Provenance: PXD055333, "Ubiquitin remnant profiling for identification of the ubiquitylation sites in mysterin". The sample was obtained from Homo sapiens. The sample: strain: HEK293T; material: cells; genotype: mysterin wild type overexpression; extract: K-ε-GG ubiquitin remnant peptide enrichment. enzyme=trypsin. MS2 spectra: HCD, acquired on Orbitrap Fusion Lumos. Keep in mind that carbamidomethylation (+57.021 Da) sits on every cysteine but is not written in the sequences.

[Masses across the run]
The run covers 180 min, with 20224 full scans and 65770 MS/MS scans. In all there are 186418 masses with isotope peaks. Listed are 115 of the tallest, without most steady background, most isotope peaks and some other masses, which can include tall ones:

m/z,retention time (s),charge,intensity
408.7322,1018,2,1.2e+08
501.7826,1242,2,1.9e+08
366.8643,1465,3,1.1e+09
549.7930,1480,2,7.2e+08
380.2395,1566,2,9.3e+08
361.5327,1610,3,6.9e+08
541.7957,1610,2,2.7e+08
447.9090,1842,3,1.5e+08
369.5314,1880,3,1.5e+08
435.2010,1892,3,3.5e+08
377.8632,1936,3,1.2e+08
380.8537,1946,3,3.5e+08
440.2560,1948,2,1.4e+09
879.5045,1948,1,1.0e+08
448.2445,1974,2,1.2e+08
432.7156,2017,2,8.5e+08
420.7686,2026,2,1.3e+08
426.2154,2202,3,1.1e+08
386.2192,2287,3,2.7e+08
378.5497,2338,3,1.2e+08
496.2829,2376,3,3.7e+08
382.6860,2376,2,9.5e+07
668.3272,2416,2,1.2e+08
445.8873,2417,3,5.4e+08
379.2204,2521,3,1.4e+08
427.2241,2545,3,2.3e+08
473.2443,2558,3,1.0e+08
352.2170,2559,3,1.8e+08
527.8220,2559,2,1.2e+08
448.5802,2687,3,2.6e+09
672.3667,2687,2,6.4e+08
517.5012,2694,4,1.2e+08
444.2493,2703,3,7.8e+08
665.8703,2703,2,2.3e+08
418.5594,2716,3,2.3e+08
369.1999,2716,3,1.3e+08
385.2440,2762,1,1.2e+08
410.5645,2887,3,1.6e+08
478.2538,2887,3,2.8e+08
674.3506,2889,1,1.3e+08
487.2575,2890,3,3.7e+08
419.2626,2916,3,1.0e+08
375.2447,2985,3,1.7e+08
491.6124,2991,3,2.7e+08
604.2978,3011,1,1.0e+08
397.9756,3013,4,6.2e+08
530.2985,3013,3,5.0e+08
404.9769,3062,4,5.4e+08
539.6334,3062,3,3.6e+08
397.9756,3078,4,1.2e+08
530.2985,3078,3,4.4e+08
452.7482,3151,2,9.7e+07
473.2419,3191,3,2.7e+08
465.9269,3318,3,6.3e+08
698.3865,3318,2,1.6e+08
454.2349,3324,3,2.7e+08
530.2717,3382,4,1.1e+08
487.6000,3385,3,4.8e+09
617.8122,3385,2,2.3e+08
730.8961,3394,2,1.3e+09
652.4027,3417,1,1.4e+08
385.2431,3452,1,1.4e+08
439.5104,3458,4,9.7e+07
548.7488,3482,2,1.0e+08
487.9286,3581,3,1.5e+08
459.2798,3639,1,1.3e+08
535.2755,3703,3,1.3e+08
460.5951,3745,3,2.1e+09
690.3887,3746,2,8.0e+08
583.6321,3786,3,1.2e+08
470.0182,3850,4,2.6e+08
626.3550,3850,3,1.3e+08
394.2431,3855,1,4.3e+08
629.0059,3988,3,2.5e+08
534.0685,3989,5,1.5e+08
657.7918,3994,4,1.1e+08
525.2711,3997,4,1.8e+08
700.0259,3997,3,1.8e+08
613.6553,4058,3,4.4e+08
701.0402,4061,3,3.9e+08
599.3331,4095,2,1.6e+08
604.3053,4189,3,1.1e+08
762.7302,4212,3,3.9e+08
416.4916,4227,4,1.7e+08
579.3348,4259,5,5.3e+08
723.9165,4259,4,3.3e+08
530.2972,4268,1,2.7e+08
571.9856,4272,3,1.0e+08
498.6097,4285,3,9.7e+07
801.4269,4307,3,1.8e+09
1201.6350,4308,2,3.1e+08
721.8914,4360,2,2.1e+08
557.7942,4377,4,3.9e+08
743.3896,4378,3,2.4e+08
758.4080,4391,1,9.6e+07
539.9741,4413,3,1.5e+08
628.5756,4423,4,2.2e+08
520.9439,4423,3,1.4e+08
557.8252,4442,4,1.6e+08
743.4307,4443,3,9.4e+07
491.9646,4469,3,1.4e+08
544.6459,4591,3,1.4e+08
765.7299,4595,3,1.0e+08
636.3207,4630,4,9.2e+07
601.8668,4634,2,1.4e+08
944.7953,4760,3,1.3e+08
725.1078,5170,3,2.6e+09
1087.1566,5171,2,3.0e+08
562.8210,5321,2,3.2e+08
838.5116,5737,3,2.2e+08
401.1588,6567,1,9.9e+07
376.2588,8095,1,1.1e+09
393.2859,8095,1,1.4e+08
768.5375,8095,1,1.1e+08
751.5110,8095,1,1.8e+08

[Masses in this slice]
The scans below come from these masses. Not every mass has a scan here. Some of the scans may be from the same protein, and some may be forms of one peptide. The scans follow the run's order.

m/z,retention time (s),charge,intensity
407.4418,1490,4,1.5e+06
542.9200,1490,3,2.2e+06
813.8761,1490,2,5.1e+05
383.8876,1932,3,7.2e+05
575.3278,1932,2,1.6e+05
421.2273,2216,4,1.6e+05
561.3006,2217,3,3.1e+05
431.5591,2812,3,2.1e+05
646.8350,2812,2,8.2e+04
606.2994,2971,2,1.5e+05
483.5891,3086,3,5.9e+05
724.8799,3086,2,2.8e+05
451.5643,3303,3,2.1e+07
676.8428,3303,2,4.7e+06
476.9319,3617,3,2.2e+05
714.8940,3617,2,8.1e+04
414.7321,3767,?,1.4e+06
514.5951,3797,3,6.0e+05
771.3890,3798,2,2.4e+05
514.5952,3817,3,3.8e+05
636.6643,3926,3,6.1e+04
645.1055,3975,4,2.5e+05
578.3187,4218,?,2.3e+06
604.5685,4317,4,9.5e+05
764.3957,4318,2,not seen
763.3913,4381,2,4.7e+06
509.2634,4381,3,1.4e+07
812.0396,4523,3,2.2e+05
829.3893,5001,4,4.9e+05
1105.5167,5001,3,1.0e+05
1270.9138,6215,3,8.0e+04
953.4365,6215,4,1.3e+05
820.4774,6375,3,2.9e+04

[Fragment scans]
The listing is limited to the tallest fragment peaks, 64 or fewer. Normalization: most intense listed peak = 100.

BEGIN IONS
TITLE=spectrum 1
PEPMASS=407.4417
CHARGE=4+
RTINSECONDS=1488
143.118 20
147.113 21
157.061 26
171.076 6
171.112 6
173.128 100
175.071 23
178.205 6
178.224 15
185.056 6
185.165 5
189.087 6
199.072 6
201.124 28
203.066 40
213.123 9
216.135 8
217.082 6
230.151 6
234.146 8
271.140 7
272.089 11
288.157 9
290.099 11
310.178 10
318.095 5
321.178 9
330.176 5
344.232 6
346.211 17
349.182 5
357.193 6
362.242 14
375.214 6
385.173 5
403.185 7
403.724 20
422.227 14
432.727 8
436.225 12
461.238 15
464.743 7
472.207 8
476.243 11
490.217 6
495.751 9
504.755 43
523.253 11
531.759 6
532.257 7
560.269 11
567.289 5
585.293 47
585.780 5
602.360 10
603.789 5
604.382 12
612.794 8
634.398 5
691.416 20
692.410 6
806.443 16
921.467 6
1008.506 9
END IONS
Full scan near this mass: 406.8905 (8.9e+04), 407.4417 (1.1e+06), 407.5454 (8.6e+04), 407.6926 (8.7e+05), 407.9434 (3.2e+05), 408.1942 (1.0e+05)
Interpreted peaks: y(1)+ = 147.113, y(3)+ = 362.242, y(4)+ = 604.382, y(5)+ = 691.416, y(5)++ = 346.211, y(6)+ = 806.443, y(6)++ = 403.724, y(7)+ = 921.467, y(7)++ = 461.238, y(8)+ = 1008.506, y(8)++ = 504.755, y(10)++ = 612.794, b(2)+ = 201.124, b(3)+ = 288.157, b(4)+ = 403.185, b(5)+ = 490.217, y(3)-H2O+ = 344.232, y(8)-H2O++ = 495.751, y(9)-H2O++ = 560.269, y(10)-H2O++ = 603.789, b(4)-H2O+ = 385.173, b(5)-H2O+ = 472.207, a(2)+ = 173.128, int. SD-CO = 175.071, int. SD-H2O = 185.056, int. SE-CO = 189.087, int. SE-H2O = 199.072, int. SD = 203.066, int. SK = 216.135, int. SE = 217.082, int. SDS-H2O = 272.089, int. SDS = 290.099, int. SDD = 318.095
Leading candidate: SLSDSESDDSK[GG]SKK, 0.98
Protein: Chromobox protein homolog 3 (CBX3, Q13185)

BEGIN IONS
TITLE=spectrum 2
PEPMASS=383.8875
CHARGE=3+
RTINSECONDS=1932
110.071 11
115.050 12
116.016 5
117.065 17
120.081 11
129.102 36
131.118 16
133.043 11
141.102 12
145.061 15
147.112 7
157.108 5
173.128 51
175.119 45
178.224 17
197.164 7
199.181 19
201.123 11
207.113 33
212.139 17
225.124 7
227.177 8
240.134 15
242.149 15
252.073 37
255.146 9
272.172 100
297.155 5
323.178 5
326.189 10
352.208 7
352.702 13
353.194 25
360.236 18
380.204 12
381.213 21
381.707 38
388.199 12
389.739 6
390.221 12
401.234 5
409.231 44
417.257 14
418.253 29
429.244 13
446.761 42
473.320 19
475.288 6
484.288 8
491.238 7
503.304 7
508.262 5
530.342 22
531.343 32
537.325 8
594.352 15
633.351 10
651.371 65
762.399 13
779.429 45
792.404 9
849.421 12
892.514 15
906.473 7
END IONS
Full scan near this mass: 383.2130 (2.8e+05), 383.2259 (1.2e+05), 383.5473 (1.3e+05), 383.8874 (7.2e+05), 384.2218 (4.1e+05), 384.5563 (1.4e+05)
Interpreted peaks: y(1)+ = 175.119, y(2)+ = 272.172, y(3)+ = 409.231, y(4)+ = 651.371, y(4)++ = 326.189, y(5)+ = 779.429, y(5)++ = 390.221, y(6)+ = 892.514, y(6)++ = 446.761, y(7)++ = 503.304, b(2)+ = 145.061, y(1)-H2O+ = 157.108, y(2)-NH3+ = 255.146, y(5)-NH3+ = 762.399, y(5)-NH3++ = 381.707, b(3)-H2O+ = 240.134, a(2)+ = 117.065, int. SI-CO = 173.128, int. IL-CO = 199.181, int. SI = 201.123, int. IL = 227.177, int. LQ = 242.149, int. K[GG]H-CO = 352.208, int. K[GG]H = 380.204, int. LQK[GG] = 484.288, int. QK[GG]H = 508.262, imm(H) = 110.071
Leading candidate: GSILQK[GG]HPR, 0.99
Protein: Translation initiation factor eIF2B subunit gamma (EIF2B3, Q9NR50)

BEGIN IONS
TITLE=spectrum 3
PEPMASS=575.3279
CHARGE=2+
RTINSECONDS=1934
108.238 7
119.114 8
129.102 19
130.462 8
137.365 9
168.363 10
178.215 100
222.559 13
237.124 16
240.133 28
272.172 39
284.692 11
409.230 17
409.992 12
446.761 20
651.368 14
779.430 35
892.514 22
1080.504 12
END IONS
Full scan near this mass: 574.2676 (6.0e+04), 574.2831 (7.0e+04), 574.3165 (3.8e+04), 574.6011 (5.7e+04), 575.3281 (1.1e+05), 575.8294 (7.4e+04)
Same neutral mass as scan 2, at another charge and at about the same time. Recurring here: scan 2's y(2)+, y(3)+, y(4)+, y(5)+, y(6)+ and y(6)++.
Interpreted peaks: y(2)+ = 272.172, y(3)+ = 409.230, y(4)+ = 651.368, y(5)+ = 779.430, y(6)+ = 892.514, y(6)++ = 446.761, b(3)-H2O+ = 240.133
Leading candidate: GSILQK[GG]HPR, 0.99
Protein: Translation initiation factor eIF2B subunit gamma (EIF2B3, Q9NR50)

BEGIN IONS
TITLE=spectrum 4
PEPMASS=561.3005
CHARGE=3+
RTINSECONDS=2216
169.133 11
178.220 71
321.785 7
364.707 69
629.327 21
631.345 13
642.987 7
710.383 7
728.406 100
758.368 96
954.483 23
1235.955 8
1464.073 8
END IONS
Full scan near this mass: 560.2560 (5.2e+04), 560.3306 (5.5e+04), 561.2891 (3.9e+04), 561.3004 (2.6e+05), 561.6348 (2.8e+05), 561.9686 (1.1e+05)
Interpreted peaks: y(5)+ = 631.345, y(6)+ = 728.406, y(6)++ = 364.707, b(6)+ = 629.327, b(7)+ = 758.368, b(9)+ = 954.483
Leading candidate: KGQDSIEPVPGQK[GG]GK, 0.85; else other, 0.15
Protein: Translation initiation factor eIF2B subunit gamma (EIF2B3, Q9NR50)

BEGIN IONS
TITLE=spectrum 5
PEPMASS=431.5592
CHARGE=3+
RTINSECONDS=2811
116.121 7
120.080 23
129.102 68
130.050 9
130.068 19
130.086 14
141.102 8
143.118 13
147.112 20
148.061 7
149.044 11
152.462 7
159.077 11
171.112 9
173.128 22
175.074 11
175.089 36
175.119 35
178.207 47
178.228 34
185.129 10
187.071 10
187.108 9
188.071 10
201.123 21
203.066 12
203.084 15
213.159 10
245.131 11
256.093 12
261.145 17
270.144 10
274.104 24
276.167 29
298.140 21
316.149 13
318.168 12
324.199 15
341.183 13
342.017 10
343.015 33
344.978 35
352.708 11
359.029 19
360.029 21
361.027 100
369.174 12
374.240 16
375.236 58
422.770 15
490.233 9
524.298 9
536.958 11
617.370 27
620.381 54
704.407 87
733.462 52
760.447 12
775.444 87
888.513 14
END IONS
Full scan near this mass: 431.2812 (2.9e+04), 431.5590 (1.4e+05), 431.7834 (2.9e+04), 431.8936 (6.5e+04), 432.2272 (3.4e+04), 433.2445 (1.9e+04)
Interpreted peaks: y(1)+ = 175.119, y(2)+ = 276.167, y(3)+ = 375.236, y(4)+ = 617.370, y(5)+ = 704.407, y(5)++ = 352.708, y(6)+ = 775.444, y(7)+ = 888.513, b(2)+ = 203.084, a(2)+ = 175.089, int. ADS-H2O = 256.093, int. ADS = 274.104, int. DSL-H2O = 298.140, int. DSL = 316.149
Leading candidate: MADSLASK[GG]VTR, 0.99
Protein: BET1-like protein (BET1L, Q9NYM9)

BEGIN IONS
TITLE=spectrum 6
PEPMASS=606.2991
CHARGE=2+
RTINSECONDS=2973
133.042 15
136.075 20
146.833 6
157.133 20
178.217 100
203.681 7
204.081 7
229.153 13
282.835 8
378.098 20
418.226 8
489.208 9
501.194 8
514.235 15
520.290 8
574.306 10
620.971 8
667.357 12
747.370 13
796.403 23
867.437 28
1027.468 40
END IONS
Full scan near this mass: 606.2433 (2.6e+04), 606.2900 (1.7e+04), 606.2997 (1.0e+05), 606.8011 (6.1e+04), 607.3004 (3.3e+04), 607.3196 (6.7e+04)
Interpreted peaks: y(3)+ = 520.290, y(4)+ = 667.357, y(5)+ = 796.403, y(6)+ = 867.437, y(7)+ = 1027.468, y(7)++ = 514.235, a(2)+ = 157.133, imm(C(cam)) = 133.042
Leading candidate: ALCAEFK[GG]MK, 0.70; else ALCAEFKMK[GG], 0.25
Protein: Translation initiation factor eIF2B subunit gamma (EIF2B3, Q9NR50)

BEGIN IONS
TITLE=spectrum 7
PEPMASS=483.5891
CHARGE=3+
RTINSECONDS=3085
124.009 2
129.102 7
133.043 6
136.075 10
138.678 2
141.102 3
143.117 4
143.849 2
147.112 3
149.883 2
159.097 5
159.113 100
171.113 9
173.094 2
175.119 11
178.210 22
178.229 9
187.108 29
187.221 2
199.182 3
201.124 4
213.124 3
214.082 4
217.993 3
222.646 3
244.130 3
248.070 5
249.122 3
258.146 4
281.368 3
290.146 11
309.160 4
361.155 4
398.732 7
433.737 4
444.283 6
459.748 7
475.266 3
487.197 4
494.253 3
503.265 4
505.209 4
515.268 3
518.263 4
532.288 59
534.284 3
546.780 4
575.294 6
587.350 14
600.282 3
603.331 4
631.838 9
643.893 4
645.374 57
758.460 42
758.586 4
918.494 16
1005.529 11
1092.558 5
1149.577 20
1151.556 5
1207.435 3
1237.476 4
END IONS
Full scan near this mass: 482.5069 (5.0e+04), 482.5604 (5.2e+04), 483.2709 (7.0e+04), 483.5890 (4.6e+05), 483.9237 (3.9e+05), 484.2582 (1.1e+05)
Interpreted peaks: y(1)+ = 175.119, y(2)+ = 290.146, y(3)+ = 532.288, y(4)+ = 645.374, y(5)+ = 758.460, y(6)+ = 918.494, y(6)++ = 459.748, y(7)+ = 1005.529, y(7)++ = 503.265, y(8)+ = 1092.558, y(8)++ = 546.780, y(9)+ = 1149.577, y(9)++ = 575.294, y(10)++ = 631.838, b(2)+ = 187.108, y(3)-NH3+ = 515.268, y(7)-H2O++ = 494.253, a(2)+ = 159.113, int. IG = 171.113, int. SC = 248.070, int. IGS = 258.146, int. SCL = 361.155, imm(C(cam)) = 133.043
Leading candidate: SVIGSSCLIK[GG]DR, 0.99
Protein: Translation initiation factor eIF2B subunit gamma (EIF2B3, Q9NR50)

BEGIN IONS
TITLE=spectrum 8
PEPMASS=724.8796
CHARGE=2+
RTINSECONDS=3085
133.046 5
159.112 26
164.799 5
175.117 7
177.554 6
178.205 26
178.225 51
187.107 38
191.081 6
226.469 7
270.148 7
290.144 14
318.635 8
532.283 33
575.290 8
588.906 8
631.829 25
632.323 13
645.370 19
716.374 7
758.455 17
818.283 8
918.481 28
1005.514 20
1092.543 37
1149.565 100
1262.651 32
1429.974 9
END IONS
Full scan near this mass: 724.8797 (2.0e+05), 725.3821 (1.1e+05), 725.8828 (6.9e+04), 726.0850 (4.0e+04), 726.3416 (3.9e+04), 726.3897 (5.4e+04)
Same neutral mass as scan 7, at another charge and at about the same time. Shared peaks include that scan's y(4)+, y(5)+, y(6)+, y(7)+, y(8)+, y(9)+, y(9)++ and y(10)++.
Interpreted peaks: y(1)+ = 175.117, y(2)+ = 290.144, y(3)+ = 532.283, y(4)+ = 645.370, y(5)+ = 758.455, y(6)+ = 918.481, y(7)+ = 1005.514, y(8)+ = 1092.543, y(9)+ = 1149.565, y(9)++ = 575.290, y(10)+ = 1262.651, y(10)++ = 631.829, b(2)+ = 187.107, a(2)+ = 159.112
Leading candidate: SVIGSSCLIK[GG]DR, 0.99
Protein: Translation initiation factor eIF2B subunit gamma (EIF2B3, Q9NR50)

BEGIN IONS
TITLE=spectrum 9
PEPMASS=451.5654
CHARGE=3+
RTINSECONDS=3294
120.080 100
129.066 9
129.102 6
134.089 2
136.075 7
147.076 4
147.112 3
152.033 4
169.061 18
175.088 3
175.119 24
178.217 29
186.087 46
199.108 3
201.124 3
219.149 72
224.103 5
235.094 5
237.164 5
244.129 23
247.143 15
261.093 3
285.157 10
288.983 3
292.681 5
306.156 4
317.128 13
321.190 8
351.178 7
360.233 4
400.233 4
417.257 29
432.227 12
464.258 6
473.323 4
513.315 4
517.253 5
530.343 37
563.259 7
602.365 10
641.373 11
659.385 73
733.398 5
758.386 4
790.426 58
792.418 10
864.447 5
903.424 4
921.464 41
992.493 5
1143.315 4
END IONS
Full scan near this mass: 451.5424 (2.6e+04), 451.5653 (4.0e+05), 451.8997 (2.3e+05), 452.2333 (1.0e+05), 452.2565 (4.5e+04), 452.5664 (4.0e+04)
Interpreted peaks: y(1)+ = 175.119, y(2)+ = 417.257, y(3)+ = 530.343, y(4)+ = 659.385, y(5)+ = 790.426, y(6)+ = 921.464, b(2)+ = 247.143, b(4)+ = 432.227, b(5)+ = 563.259, y(2)-NH3+ = 400.233, y(3)-NH3+ = 513.315, y(4)-H2O+ = 641.373, y(4)-H2O++ = 321.190, a(2)+ = 219.149, int. GQ = 186.087, int. ME = 261.093, int. VGQ = 285.157, int. GQM = 317.128, imm(F) = 120.080
Leading candidate: FVGQMMEIK[GG]R, 0.99
Protein: Protein BEX4 (BEX4, Q9NWD9)

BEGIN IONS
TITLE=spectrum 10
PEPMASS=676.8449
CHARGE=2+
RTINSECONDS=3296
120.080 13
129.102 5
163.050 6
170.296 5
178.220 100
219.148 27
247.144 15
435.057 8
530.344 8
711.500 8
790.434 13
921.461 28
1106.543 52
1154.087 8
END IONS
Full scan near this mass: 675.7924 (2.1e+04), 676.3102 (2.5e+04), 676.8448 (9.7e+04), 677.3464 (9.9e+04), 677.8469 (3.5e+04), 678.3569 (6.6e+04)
Same neutral mass as scan 9, at another charge and at about the same time. Recurring here: that scan's b(2)+, y(3)+ and y(6)+.
Interpreted peaks: y(3)+ = 530.344, y(6)+ = 921.461, y(8)+ = 1106.543, b(2)+ = 247.144, a(2)+ = 219.148, imm(F) = 120.080
Leading candidate: FVGQMMEIK[GG]R, 0.90
Protein: Protein BEX4 (BEX4, Q9NWD9)

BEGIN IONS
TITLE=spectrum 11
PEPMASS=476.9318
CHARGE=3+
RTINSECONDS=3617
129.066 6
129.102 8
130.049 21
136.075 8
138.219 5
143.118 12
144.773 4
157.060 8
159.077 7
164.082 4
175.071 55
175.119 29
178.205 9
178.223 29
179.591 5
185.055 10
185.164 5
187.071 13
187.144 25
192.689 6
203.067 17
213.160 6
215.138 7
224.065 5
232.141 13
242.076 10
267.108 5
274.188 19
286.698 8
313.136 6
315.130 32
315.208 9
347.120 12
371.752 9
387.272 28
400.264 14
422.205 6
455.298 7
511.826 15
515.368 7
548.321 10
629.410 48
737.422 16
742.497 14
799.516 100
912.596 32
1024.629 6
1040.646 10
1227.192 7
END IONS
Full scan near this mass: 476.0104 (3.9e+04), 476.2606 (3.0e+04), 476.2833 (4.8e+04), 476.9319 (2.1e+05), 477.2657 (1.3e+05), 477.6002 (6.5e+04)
Interpreted peaks: y(1)+ = 175.119, y(2)+ = 274.188, y(3)+ = 387.272, y(4)+ = 629.410, y(4)++ = 315.208, y(5)+ = 742.497, y(5)++ = 371.752, y(6)+ = 799.516, y(6)++ = 400.264, y(7)+ = 912.596, y(8)+ = 1040.646, b(2)+ = 203.067, b(2)-H2O+ = 185.055, b(3)-H2O+ = 242.076, a(2)+ = 175.071, int. GE-CO = 159.077, int. LV-CO = 185.164, int. GE = 187.071, int. LV = 213.160, int. GEQ = 315.130, int. K[GG]LV = 455.298
Leading candidate: DSGEQLGIK[GG]LVR, 0.99
Protein: Ligand of Numb protein X 2 (LNX2, Q8N448)

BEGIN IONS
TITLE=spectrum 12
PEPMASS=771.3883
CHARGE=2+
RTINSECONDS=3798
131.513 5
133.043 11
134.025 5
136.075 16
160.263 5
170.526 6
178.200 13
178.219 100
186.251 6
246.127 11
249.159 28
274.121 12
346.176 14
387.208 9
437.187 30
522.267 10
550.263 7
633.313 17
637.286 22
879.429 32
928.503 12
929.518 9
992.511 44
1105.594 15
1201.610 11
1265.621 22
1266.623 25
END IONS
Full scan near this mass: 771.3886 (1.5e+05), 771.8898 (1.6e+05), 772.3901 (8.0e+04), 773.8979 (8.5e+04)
Interpreted peaks: y(4)+ = 522.267, y(5)+ = 637.286, y(6)+ = 879.429, y(7)+ = 992.511, y(8)+ = 1105.594, y(9)+ = 1265.621, y(9)++ = 633.313, b(3)+ = 437.187, b(4)+ = 550.263, b(9)+ = 1266.623, a(2)+ = 249.159, int. LC-CO = 246.127, int. LC = 274.121, int. LCI = 387.208, imm(C(cam)) = 133.043, imm(Y) = 136.075
Leading candidate: YLCILK[GG]DVM[Oxidation]EK, 0.99
Protein: Quinone oxidoreductase-like protein 1 (CRYZL1, O95825)

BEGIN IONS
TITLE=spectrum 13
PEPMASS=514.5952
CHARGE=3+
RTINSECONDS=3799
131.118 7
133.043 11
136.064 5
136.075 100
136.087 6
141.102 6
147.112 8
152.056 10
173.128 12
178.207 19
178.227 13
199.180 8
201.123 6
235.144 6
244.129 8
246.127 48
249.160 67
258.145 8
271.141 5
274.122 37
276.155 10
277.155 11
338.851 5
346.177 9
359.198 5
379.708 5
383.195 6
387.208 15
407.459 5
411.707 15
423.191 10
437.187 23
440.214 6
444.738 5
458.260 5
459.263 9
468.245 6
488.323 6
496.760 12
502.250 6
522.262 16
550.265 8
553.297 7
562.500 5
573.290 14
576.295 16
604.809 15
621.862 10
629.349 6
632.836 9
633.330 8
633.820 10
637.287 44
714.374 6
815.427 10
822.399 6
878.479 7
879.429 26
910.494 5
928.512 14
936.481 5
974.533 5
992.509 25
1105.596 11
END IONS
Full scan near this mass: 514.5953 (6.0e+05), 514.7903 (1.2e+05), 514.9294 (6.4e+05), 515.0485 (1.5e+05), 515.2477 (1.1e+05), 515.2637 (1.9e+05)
Same neutral mass as scan 12, in a different charge state and at about the same time. Recurring here: that scan's b(3)+, b(4)+, y(4)+, y(5)+, y(6)+, y(7)+ and y(8)+.
Interpreted peaks: y(1)+ = 147.112, y(2)+ = 276.155, y(3)+ = 423.191, y(4)+ = 522.262, y(5)+ = 637.287, y(6)+ = 879.429, y(6)++ = 440.214, y(7)+ = 992.509, y(7)++ = 496.760, y(8)+ = 1105.596, y(8)++ = 553.297, b(2)+ = 277.155, b(3)+ = 437.187, b(4)+ = 550.265, b(9)++ = 633.820, y(2)-H2O+ = 258.145, y(4)-CH4SO+ = 458.260, y(5)-CH4SO+ = 573.290, y(6)-CH4SO+ = 815.427, y(7)-CH4SO+ = 928.512, b(6)-NH3++ = 444.738, b(7)-NH3++ = 502.250, a(2)+ = 249.160, int. LC-CO = 246.127, int. LC = 274.122, int. LCI = 387.208, int. CILK[GG] = 629.349, imm(C(cam)) = 133.043, imm(Y) = 136.075
Leading candidate: YLCILK[GG]DVM[Oxidation]EK, 0.99
Protein: Quinone oxidoreductase-like protein 1 (CRYZL1, O95825)

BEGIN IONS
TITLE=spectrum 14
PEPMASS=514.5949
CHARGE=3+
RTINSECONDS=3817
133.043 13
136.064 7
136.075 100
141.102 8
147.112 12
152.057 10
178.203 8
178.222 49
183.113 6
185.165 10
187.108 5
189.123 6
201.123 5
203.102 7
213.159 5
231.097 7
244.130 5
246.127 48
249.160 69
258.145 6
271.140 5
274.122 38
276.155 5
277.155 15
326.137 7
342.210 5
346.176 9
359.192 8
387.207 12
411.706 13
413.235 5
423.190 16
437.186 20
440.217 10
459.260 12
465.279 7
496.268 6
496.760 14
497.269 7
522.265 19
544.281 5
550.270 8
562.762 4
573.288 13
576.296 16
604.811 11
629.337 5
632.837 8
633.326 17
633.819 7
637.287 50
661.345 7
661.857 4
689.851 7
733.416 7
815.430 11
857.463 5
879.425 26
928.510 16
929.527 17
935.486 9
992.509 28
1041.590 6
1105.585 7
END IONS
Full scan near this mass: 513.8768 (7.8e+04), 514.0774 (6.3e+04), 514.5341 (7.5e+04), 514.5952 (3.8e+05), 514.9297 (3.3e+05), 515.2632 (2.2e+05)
Same neutral mass as scan 12, in a different charge state and at about the same time. Recurring here: scan 12's b(3)+, b(4)+, y(4)+, y(5)+, y(6)+, y(7)+ and y(8)+.
Interpreted peaks: y(1)+ = 147.112, y(2)+ = 276.155, y(3)+ = 423.190, y(4)+ = 522.265, y(5)+ = 637.287, y(6)+ = 879.425, y(6)++ = 440.217, y(7)+ = 992.509, y(7)++ = 496.760, y(8)+ = 1105.585, y(10)++ = 689.851, b(2)+ = 277.155, b(3)+ = 437.186, b(4)+ = 550.270, b(9)++ = 633.819, y(2)-H2O+ = 258.145, y(3)-CH4SO+ = 359.192, y(5)-CH4SO+ = 573.288, y(6)-CH4SO+ = 815.430, y(7)-CH4SO+ = 928.510, y(8)-CH4SO+ = 1041.590, a(2)+ = 249.160, int. LC-CO = 246.127, int. LC = 274.122, int. LCI = 387.207, imm(C(cam)) = 133.043, imm(Y) = 136.075
Leading candidate: YLCILK[GG]DVM[Oxidation]EK, 0.99
Protein: Quinone oxidoreductase-like protein 1 (CRYZL1, O95825)

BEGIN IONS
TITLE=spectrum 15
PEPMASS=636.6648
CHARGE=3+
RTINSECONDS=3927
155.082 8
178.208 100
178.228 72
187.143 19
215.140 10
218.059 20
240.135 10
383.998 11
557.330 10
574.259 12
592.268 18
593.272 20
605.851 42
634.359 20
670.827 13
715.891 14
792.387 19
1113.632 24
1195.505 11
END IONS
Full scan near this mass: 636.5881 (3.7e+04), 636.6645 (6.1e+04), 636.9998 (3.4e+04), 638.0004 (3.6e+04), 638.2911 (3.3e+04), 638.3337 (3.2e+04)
Interpreted peaks: y(10)+ = 1113.632, y(10)++ = 557.330, y(11)++ = 605.851, y(12)++ = 634.359, y(13)++ = 715.891, b(2)+ = 218.059
Leading candidate: GCLFYGPPGTGK[GG]TLVAR, 0.90
Protein: ATPase family AAA domain-containing protein 2B (ATAD2B, Q9ULI0) (or a close relative)

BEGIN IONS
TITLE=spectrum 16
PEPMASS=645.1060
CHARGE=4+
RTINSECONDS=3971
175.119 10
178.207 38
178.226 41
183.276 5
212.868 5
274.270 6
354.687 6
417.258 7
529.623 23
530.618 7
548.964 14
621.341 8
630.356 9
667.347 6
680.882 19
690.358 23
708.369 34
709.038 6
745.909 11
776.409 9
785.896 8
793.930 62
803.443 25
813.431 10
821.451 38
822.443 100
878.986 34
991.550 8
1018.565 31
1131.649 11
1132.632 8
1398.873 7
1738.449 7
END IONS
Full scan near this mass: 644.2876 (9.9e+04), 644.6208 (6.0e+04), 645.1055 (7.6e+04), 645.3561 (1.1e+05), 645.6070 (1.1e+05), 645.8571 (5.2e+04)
Interpreted peaks: y(1)+ = 175.119, y(2)+ = 417.258, y(8)+ = 1018.565, y(9)+ = 1131.649, y(10)++ = 630.356, y(11)++ = 680.882, y(13)++ = 793.930, y(13)+++ = 529.623, y(14)++ = 822.443, y(15)++ = 878.986, b(6)+ = 621.341, b(7)+ = 708.369, b(7)++ = 354.687, b(8)+ = 821.451, b(10)+ = 991.550, y(14)-H2O++ = 813.431, b(7)-H2O+ = 690.358, b(8)-H2O+ = 803.443
Leading candidate: HLVGVDSLIGPETQIGEKSSIK[GG]R, 0.90; else HLVGVDSLIGPETQIGEK[GG]SSIKR, 0.10
Protein: Translation initiation factor eIF2B subunit gamma (EIF2B3, Q9NR50)

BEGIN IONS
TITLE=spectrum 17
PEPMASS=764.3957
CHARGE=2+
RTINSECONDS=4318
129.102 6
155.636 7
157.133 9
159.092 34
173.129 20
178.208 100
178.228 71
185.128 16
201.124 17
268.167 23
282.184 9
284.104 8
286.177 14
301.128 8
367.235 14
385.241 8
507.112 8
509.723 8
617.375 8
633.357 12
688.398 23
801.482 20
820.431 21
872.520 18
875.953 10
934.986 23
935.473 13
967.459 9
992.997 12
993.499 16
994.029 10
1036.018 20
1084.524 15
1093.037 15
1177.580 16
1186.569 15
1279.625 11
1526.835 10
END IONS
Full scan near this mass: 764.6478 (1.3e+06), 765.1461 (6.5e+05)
Interpreted peaks: -
Leading candidate: no peptide assigned

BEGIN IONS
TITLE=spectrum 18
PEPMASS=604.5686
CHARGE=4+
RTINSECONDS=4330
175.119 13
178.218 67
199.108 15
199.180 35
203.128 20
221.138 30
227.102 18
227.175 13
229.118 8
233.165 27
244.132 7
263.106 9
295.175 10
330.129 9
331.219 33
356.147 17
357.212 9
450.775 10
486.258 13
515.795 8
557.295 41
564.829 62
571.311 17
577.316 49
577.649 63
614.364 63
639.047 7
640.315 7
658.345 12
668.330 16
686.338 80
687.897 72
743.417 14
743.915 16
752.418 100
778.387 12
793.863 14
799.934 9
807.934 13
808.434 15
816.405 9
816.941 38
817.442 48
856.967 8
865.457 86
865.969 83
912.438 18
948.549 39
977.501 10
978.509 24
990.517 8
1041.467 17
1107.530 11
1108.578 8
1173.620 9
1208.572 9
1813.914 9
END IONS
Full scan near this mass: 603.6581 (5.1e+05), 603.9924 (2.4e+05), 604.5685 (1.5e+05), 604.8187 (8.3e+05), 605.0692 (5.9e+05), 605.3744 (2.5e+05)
Interpreted peaks: y(1)+ = 175.119, y(2)+ = 331.219, y(6)++ = 450.775, y(8)++ = 564.829, y(9)++ = 614.364, y(10)++ = 687.897, y(11)++ = 752.418, y(12)++ = 816.941, y(13)++ = 865.457, y(13)+++ = 577.316, b(3)+ = 357.212, b(4)+ = 486.258, b(5)+ = 557.295, b(6)+ = 686.338, b(8)+ = 912.438, b(9)+ = 1041.467, y(11)-H2O++ = 743.417, y(11)-NH3++ = 743.915, y(12)-H2O++ = 807.934, y(12)-NH3++ = 808.434, b(6)-H2O+ = 668.330, a(6)+ = 658.345, int. EP-CO = 199.108, int. EP = 227.102, int. VE = 229.118, int. EEA = 330.129, int. EPE = 356.147, y(13)+++ iso1 = 577.649, y(12)++ iso1 = 817.442
Leading candidate: KVEEAEPEEFVVEK[GG]VLDRR, 0.99
Protein: Chromobox protein homolog 3 (CBX3, Q13185)

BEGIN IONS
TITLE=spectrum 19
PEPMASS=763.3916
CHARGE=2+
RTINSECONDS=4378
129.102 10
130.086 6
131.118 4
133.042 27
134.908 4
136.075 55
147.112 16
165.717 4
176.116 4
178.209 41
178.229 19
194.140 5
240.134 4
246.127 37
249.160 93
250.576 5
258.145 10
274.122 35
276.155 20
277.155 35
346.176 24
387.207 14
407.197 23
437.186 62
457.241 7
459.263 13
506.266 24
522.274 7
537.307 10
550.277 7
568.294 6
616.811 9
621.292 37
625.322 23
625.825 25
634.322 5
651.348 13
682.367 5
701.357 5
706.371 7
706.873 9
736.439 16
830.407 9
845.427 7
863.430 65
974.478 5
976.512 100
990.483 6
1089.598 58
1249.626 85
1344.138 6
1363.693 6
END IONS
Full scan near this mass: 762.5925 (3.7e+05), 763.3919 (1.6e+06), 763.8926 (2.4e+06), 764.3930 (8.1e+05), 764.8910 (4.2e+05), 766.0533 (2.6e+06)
Relative to scan 12, this peptide measures about 15.99 Da lighter. The peaks in common include scan 12's b(3)+. Moved by the same mass: scan 12's y(4)+ to 506.266, y(5)+ to 621.292, y(6)+ to 863.430, y(7)+ to 976.512, y(8)+ to 1089.598.
Interpreted peaks: y(1)+ = 147.112, y(2)+ = 276.155, y(3)+ = 407.197, y(4)+ = 506.266, y(5)+ = 621.292, y(6)+ = 863.430, y(7)+ = 976.512, y(8)+ = 1089.598, y(9)+ = 1249.626, y(9)++ = 625.322, b(2)+ = 277.155, b(3)+ = 437.186, b(4)+ = 550.277, b(9)++ = 625.825, y(1)-H2O+ = 129.102, y(1)-NH3+ = 130.086, y(2)-H2O+ = 258.145, y(6)-H2O+ = 845.427, b(9)-H2O++ = 616.811, a(2)+ = 249.160, a(4)+ = 522.274, int. LC-CO = 246.127, int. LC = 274.122, int. LCI = 387.207, int. K[GG]DV = 457.241, imm(C(cam)) = 133.042, imm(Y) = 136.075
Leading candidate: YLCILK[GG]DVMEK, 0.99
Protein: Quinone oxidoreductase-like protein 1 (CRYZL1, O95825)

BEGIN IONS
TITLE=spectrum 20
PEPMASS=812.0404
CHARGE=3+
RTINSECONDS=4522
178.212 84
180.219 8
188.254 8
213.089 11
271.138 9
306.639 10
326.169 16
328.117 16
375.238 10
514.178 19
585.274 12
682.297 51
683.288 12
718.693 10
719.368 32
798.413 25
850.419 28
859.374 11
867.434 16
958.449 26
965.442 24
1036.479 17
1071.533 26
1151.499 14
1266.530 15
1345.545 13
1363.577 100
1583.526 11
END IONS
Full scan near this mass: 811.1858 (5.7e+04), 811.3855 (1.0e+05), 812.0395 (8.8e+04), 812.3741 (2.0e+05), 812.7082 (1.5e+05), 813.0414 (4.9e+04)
Interpreted peaks: y(3)+ = 375.238, y(7)+ = 719.368, y(8)+ = 850.419, y(9)+ = 965.442, y(10)+ = 1036.479, y(11)+ = 1151.499, y(12)+ = 1266.530, y(13)+ = 1363.577, y(13)++ = 682.297, b(6)+ = 798.413, b(7)+ = 958.449, b(8)+ = 1071.533, y(13)-H2O+ = 1345.545, y(16)-H2O++ = 859.374, int. PD = 213.089, int. PDI = 326.169, int. PDD = 328.117, int. PDDAD = 514.178, int. PDIVC = 585.274
Leading candidate: MK[GG]PDIVCIPDDADMGTADSLR, 0.99
Protein: Translation initiation factor eIF2B subunit gamma (EIF2B3, Q9NR50)

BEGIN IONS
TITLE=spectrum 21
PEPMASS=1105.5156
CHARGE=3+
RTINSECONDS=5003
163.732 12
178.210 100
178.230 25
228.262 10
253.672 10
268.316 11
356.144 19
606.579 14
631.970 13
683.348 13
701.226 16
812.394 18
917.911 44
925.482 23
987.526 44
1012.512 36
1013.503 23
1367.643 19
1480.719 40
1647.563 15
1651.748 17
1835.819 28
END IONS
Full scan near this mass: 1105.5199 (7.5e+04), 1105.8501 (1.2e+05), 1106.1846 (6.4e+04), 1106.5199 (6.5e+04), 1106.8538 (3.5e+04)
Interpreted peaks: y(8)+ = 987.526, y(15)++ = 917.911, b(6)+ = 683.348, b(7)+ = 812.394, b(8)+ = 925.482, b(9)+ = 1012.512, b(12)+ = 1367.643, b(13)+ = 1480.719, int. PEE = 356.144, int. PEEDDD = 701.226
Leading candidate: HGFELVELSPEELPEEDDDFPESTGVK[GG]R, 0.90
Protein: Alpha- and gamma-adaptin-binding protein p34 (AAGAB, Q6PD74)

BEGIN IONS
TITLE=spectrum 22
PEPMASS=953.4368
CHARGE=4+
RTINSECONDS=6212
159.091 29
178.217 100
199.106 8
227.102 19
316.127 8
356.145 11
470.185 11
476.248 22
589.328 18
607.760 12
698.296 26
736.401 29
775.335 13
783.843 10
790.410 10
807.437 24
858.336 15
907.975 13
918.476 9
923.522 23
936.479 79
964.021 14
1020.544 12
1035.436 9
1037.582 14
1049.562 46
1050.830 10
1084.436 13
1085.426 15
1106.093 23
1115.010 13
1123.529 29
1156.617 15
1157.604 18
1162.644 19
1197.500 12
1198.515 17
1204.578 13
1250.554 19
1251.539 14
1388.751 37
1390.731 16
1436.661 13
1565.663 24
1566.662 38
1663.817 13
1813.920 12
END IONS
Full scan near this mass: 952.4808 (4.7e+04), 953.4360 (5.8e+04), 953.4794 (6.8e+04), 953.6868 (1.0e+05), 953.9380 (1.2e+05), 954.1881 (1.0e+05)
Interpreted peaks: y(4)+ = 476.248, y(5)+ = 589.328, y(6)+ = 736.401, y(7)+ = 807.437, y(8)+ = 936.479, y(9)+ = 1049.562, y(10)+ = 1162.644, y(12)+ = 1388.751, y(14)+ = 1663.817, y(19)++ = 1123.529, b(8)+ = 1035.436, b(10)+ = 1250.554, b(12)+ = 1565.663, y(7)-NH3+ = 790.410, y(8)-H2O+ = 918.476, y(19)-NH3++ = 1115.010, b(20)-H2O++ = 1251.539, int. EP-CO = 199.106, int. EP = 227.102, int. WE = 316.127, int. EPE = 356.145, int. PEEN = 470.185, int. PEENLD = 698.296, imm(W) = 159.091, b(12)+ iso1 = 1566.662
Leading candidate: WK[GG]GFTDADNTWEPEENLDCPELIEAFLNSQK, 0.90
Protein: Chromobox protein homolog 3 (CBX3, Q13185)

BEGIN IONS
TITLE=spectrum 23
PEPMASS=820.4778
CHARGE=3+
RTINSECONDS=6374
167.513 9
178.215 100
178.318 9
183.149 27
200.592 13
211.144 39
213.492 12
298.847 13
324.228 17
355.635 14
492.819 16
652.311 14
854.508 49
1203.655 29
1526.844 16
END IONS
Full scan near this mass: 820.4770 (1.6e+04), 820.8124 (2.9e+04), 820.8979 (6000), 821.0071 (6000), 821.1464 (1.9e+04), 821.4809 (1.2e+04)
Interpreted peaks: y(7)+ = 854.508, y(9)+ = 1203.655, b(2)+ = 211.144, b(3)+ = 324.228, a(2)+ = 183.149
Leading candidate: PLLPVGNK[GG]PLIWYPLNLLER, 0.90
Protein: Translation initiation factor eIF2B subunit gamma (EIF2B3, Q9NR50)

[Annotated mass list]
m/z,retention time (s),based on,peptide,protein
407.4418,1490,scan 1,SLSDSESDDSK[GG]SKK,CBX3
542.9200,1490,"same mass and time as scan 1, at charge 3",SLSDSESDDSK[GG]SKK,CBX3
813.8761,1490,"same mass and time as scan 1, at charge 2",SLSDSESDDSK[GG]SKK,CBX3
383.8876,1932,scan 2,GSILQK[GG]HPR,EIF2B3
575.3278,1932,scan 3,GSILQK[GG]HPR,EIF2B3
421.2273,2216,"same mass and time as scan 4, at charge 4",KGQDSIEPVPGQK[GG]GK,EIF2B3
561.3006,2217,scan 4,KGQDSIEPVPGQK[GG]GK,EIF2B3
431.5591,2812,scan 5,MADSLASK[GG]VTR,BET1L
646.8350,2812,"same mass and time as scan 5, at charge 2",MADSLASK[GG]VTR,BET1L
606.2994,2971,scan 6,ALCAEFK[GG]MK (site uncertain),EIF2B3
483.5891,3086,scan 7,SVIGSSCLIK[GG]DR,EIF2B3
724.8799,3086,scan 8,SVIGSSCLIK[GG]DR,EIF2B3
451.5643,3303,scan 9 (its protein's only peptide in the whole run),FVGQMMEIK[GG]R,BEX4 (rests on one peptide)
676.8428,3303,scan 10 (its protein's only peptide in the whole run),FVGQMMEIK[GG]R,BEX4 (rests on one peptide)
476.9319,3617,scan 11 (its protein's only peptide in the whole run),DSGEQLGIK[GG]LVR,LNX2 (rests on one peptide)
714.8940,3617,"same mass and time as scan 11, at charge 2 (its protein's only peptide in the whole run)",DSGEQLGIK[GG]LVR,LNX2 (rests on one peptide)
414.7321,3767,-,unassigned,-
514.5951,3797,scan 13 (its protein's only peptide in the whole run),YLCILK[GG]DVM[Oxidation]EK,CRYZL1 (rests on one peptide)
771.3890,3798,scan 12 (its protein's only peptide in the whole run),YLCILK[GG]DVM[Oxidation]EK,CRYZL1 (rests on one peptide)
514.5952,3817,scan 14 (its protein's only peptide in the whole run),YLCILK[GG]DVM[Oxidation]EK,CRYZL1 (rests on one peptide)
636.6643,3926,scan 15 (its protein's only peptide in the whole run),GCLFYGPPGTGK[GG]TLVAR,ATAD2B (or a close relative) (rests on one peptide)
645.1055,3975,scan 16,HLVGVDSLIGPETQIGEKSSIK[GG]R (site uncertain),EIF2B3
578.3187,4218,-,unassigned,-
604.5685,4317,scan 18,KVEEAEPEEFVVEK[GG]VLDRR,CBX3
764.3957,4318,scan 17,unassigned,-
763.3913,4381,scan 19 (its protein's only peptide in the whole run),YLCILK[GG]DVMEK,CRYZL1 (rests on one peptide)
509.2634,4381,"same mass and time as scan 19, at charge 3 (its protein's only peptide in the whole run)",YLCILK[GG]DVMEK,CRYZL1 (rests on one peptide)
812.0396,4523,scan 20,MK[GG]PDIVCIPDDADMGTADSLR,EIF2B3
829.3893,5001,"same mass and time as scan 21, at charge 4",HGFELVELSPEELPEEDDDFPESTGVK[GG]R,AAGAB
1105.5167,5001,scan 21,HGFELVELSPEELPEEDDDFPESTGVK[GG]R,AAGAB
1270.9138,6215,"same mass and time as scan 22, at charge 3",WK[GG]GFTDADNTWEPEENLDCPELIEAFLNSQK,CBX3
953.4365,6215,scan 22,WK[GG]GFTDADNTWEPEENLDCPELIEAFLNSQK,CBX3
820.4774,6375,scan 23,PLLPVGNK[GG]PLIWYPLNLLER,EIF2B3

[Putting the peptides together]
- Scans 1, 18 and 22: 3 peptides of Chromobox protein homolog 3 (CBX3, Q13185). These scans cover residues 21-39, 51-81 and 93-106 of its 183 residues.
- Scans 2, 3, 4, 6, 7, 8, 16, 20 and 23: 7 peptides of Translation initiation factor eIF2B subunit gamma (EIF2B3, Q9NR50). These scans cover residues 26-45, 62-91, 134-148, 184-192 and 350-384 of its 452 residues.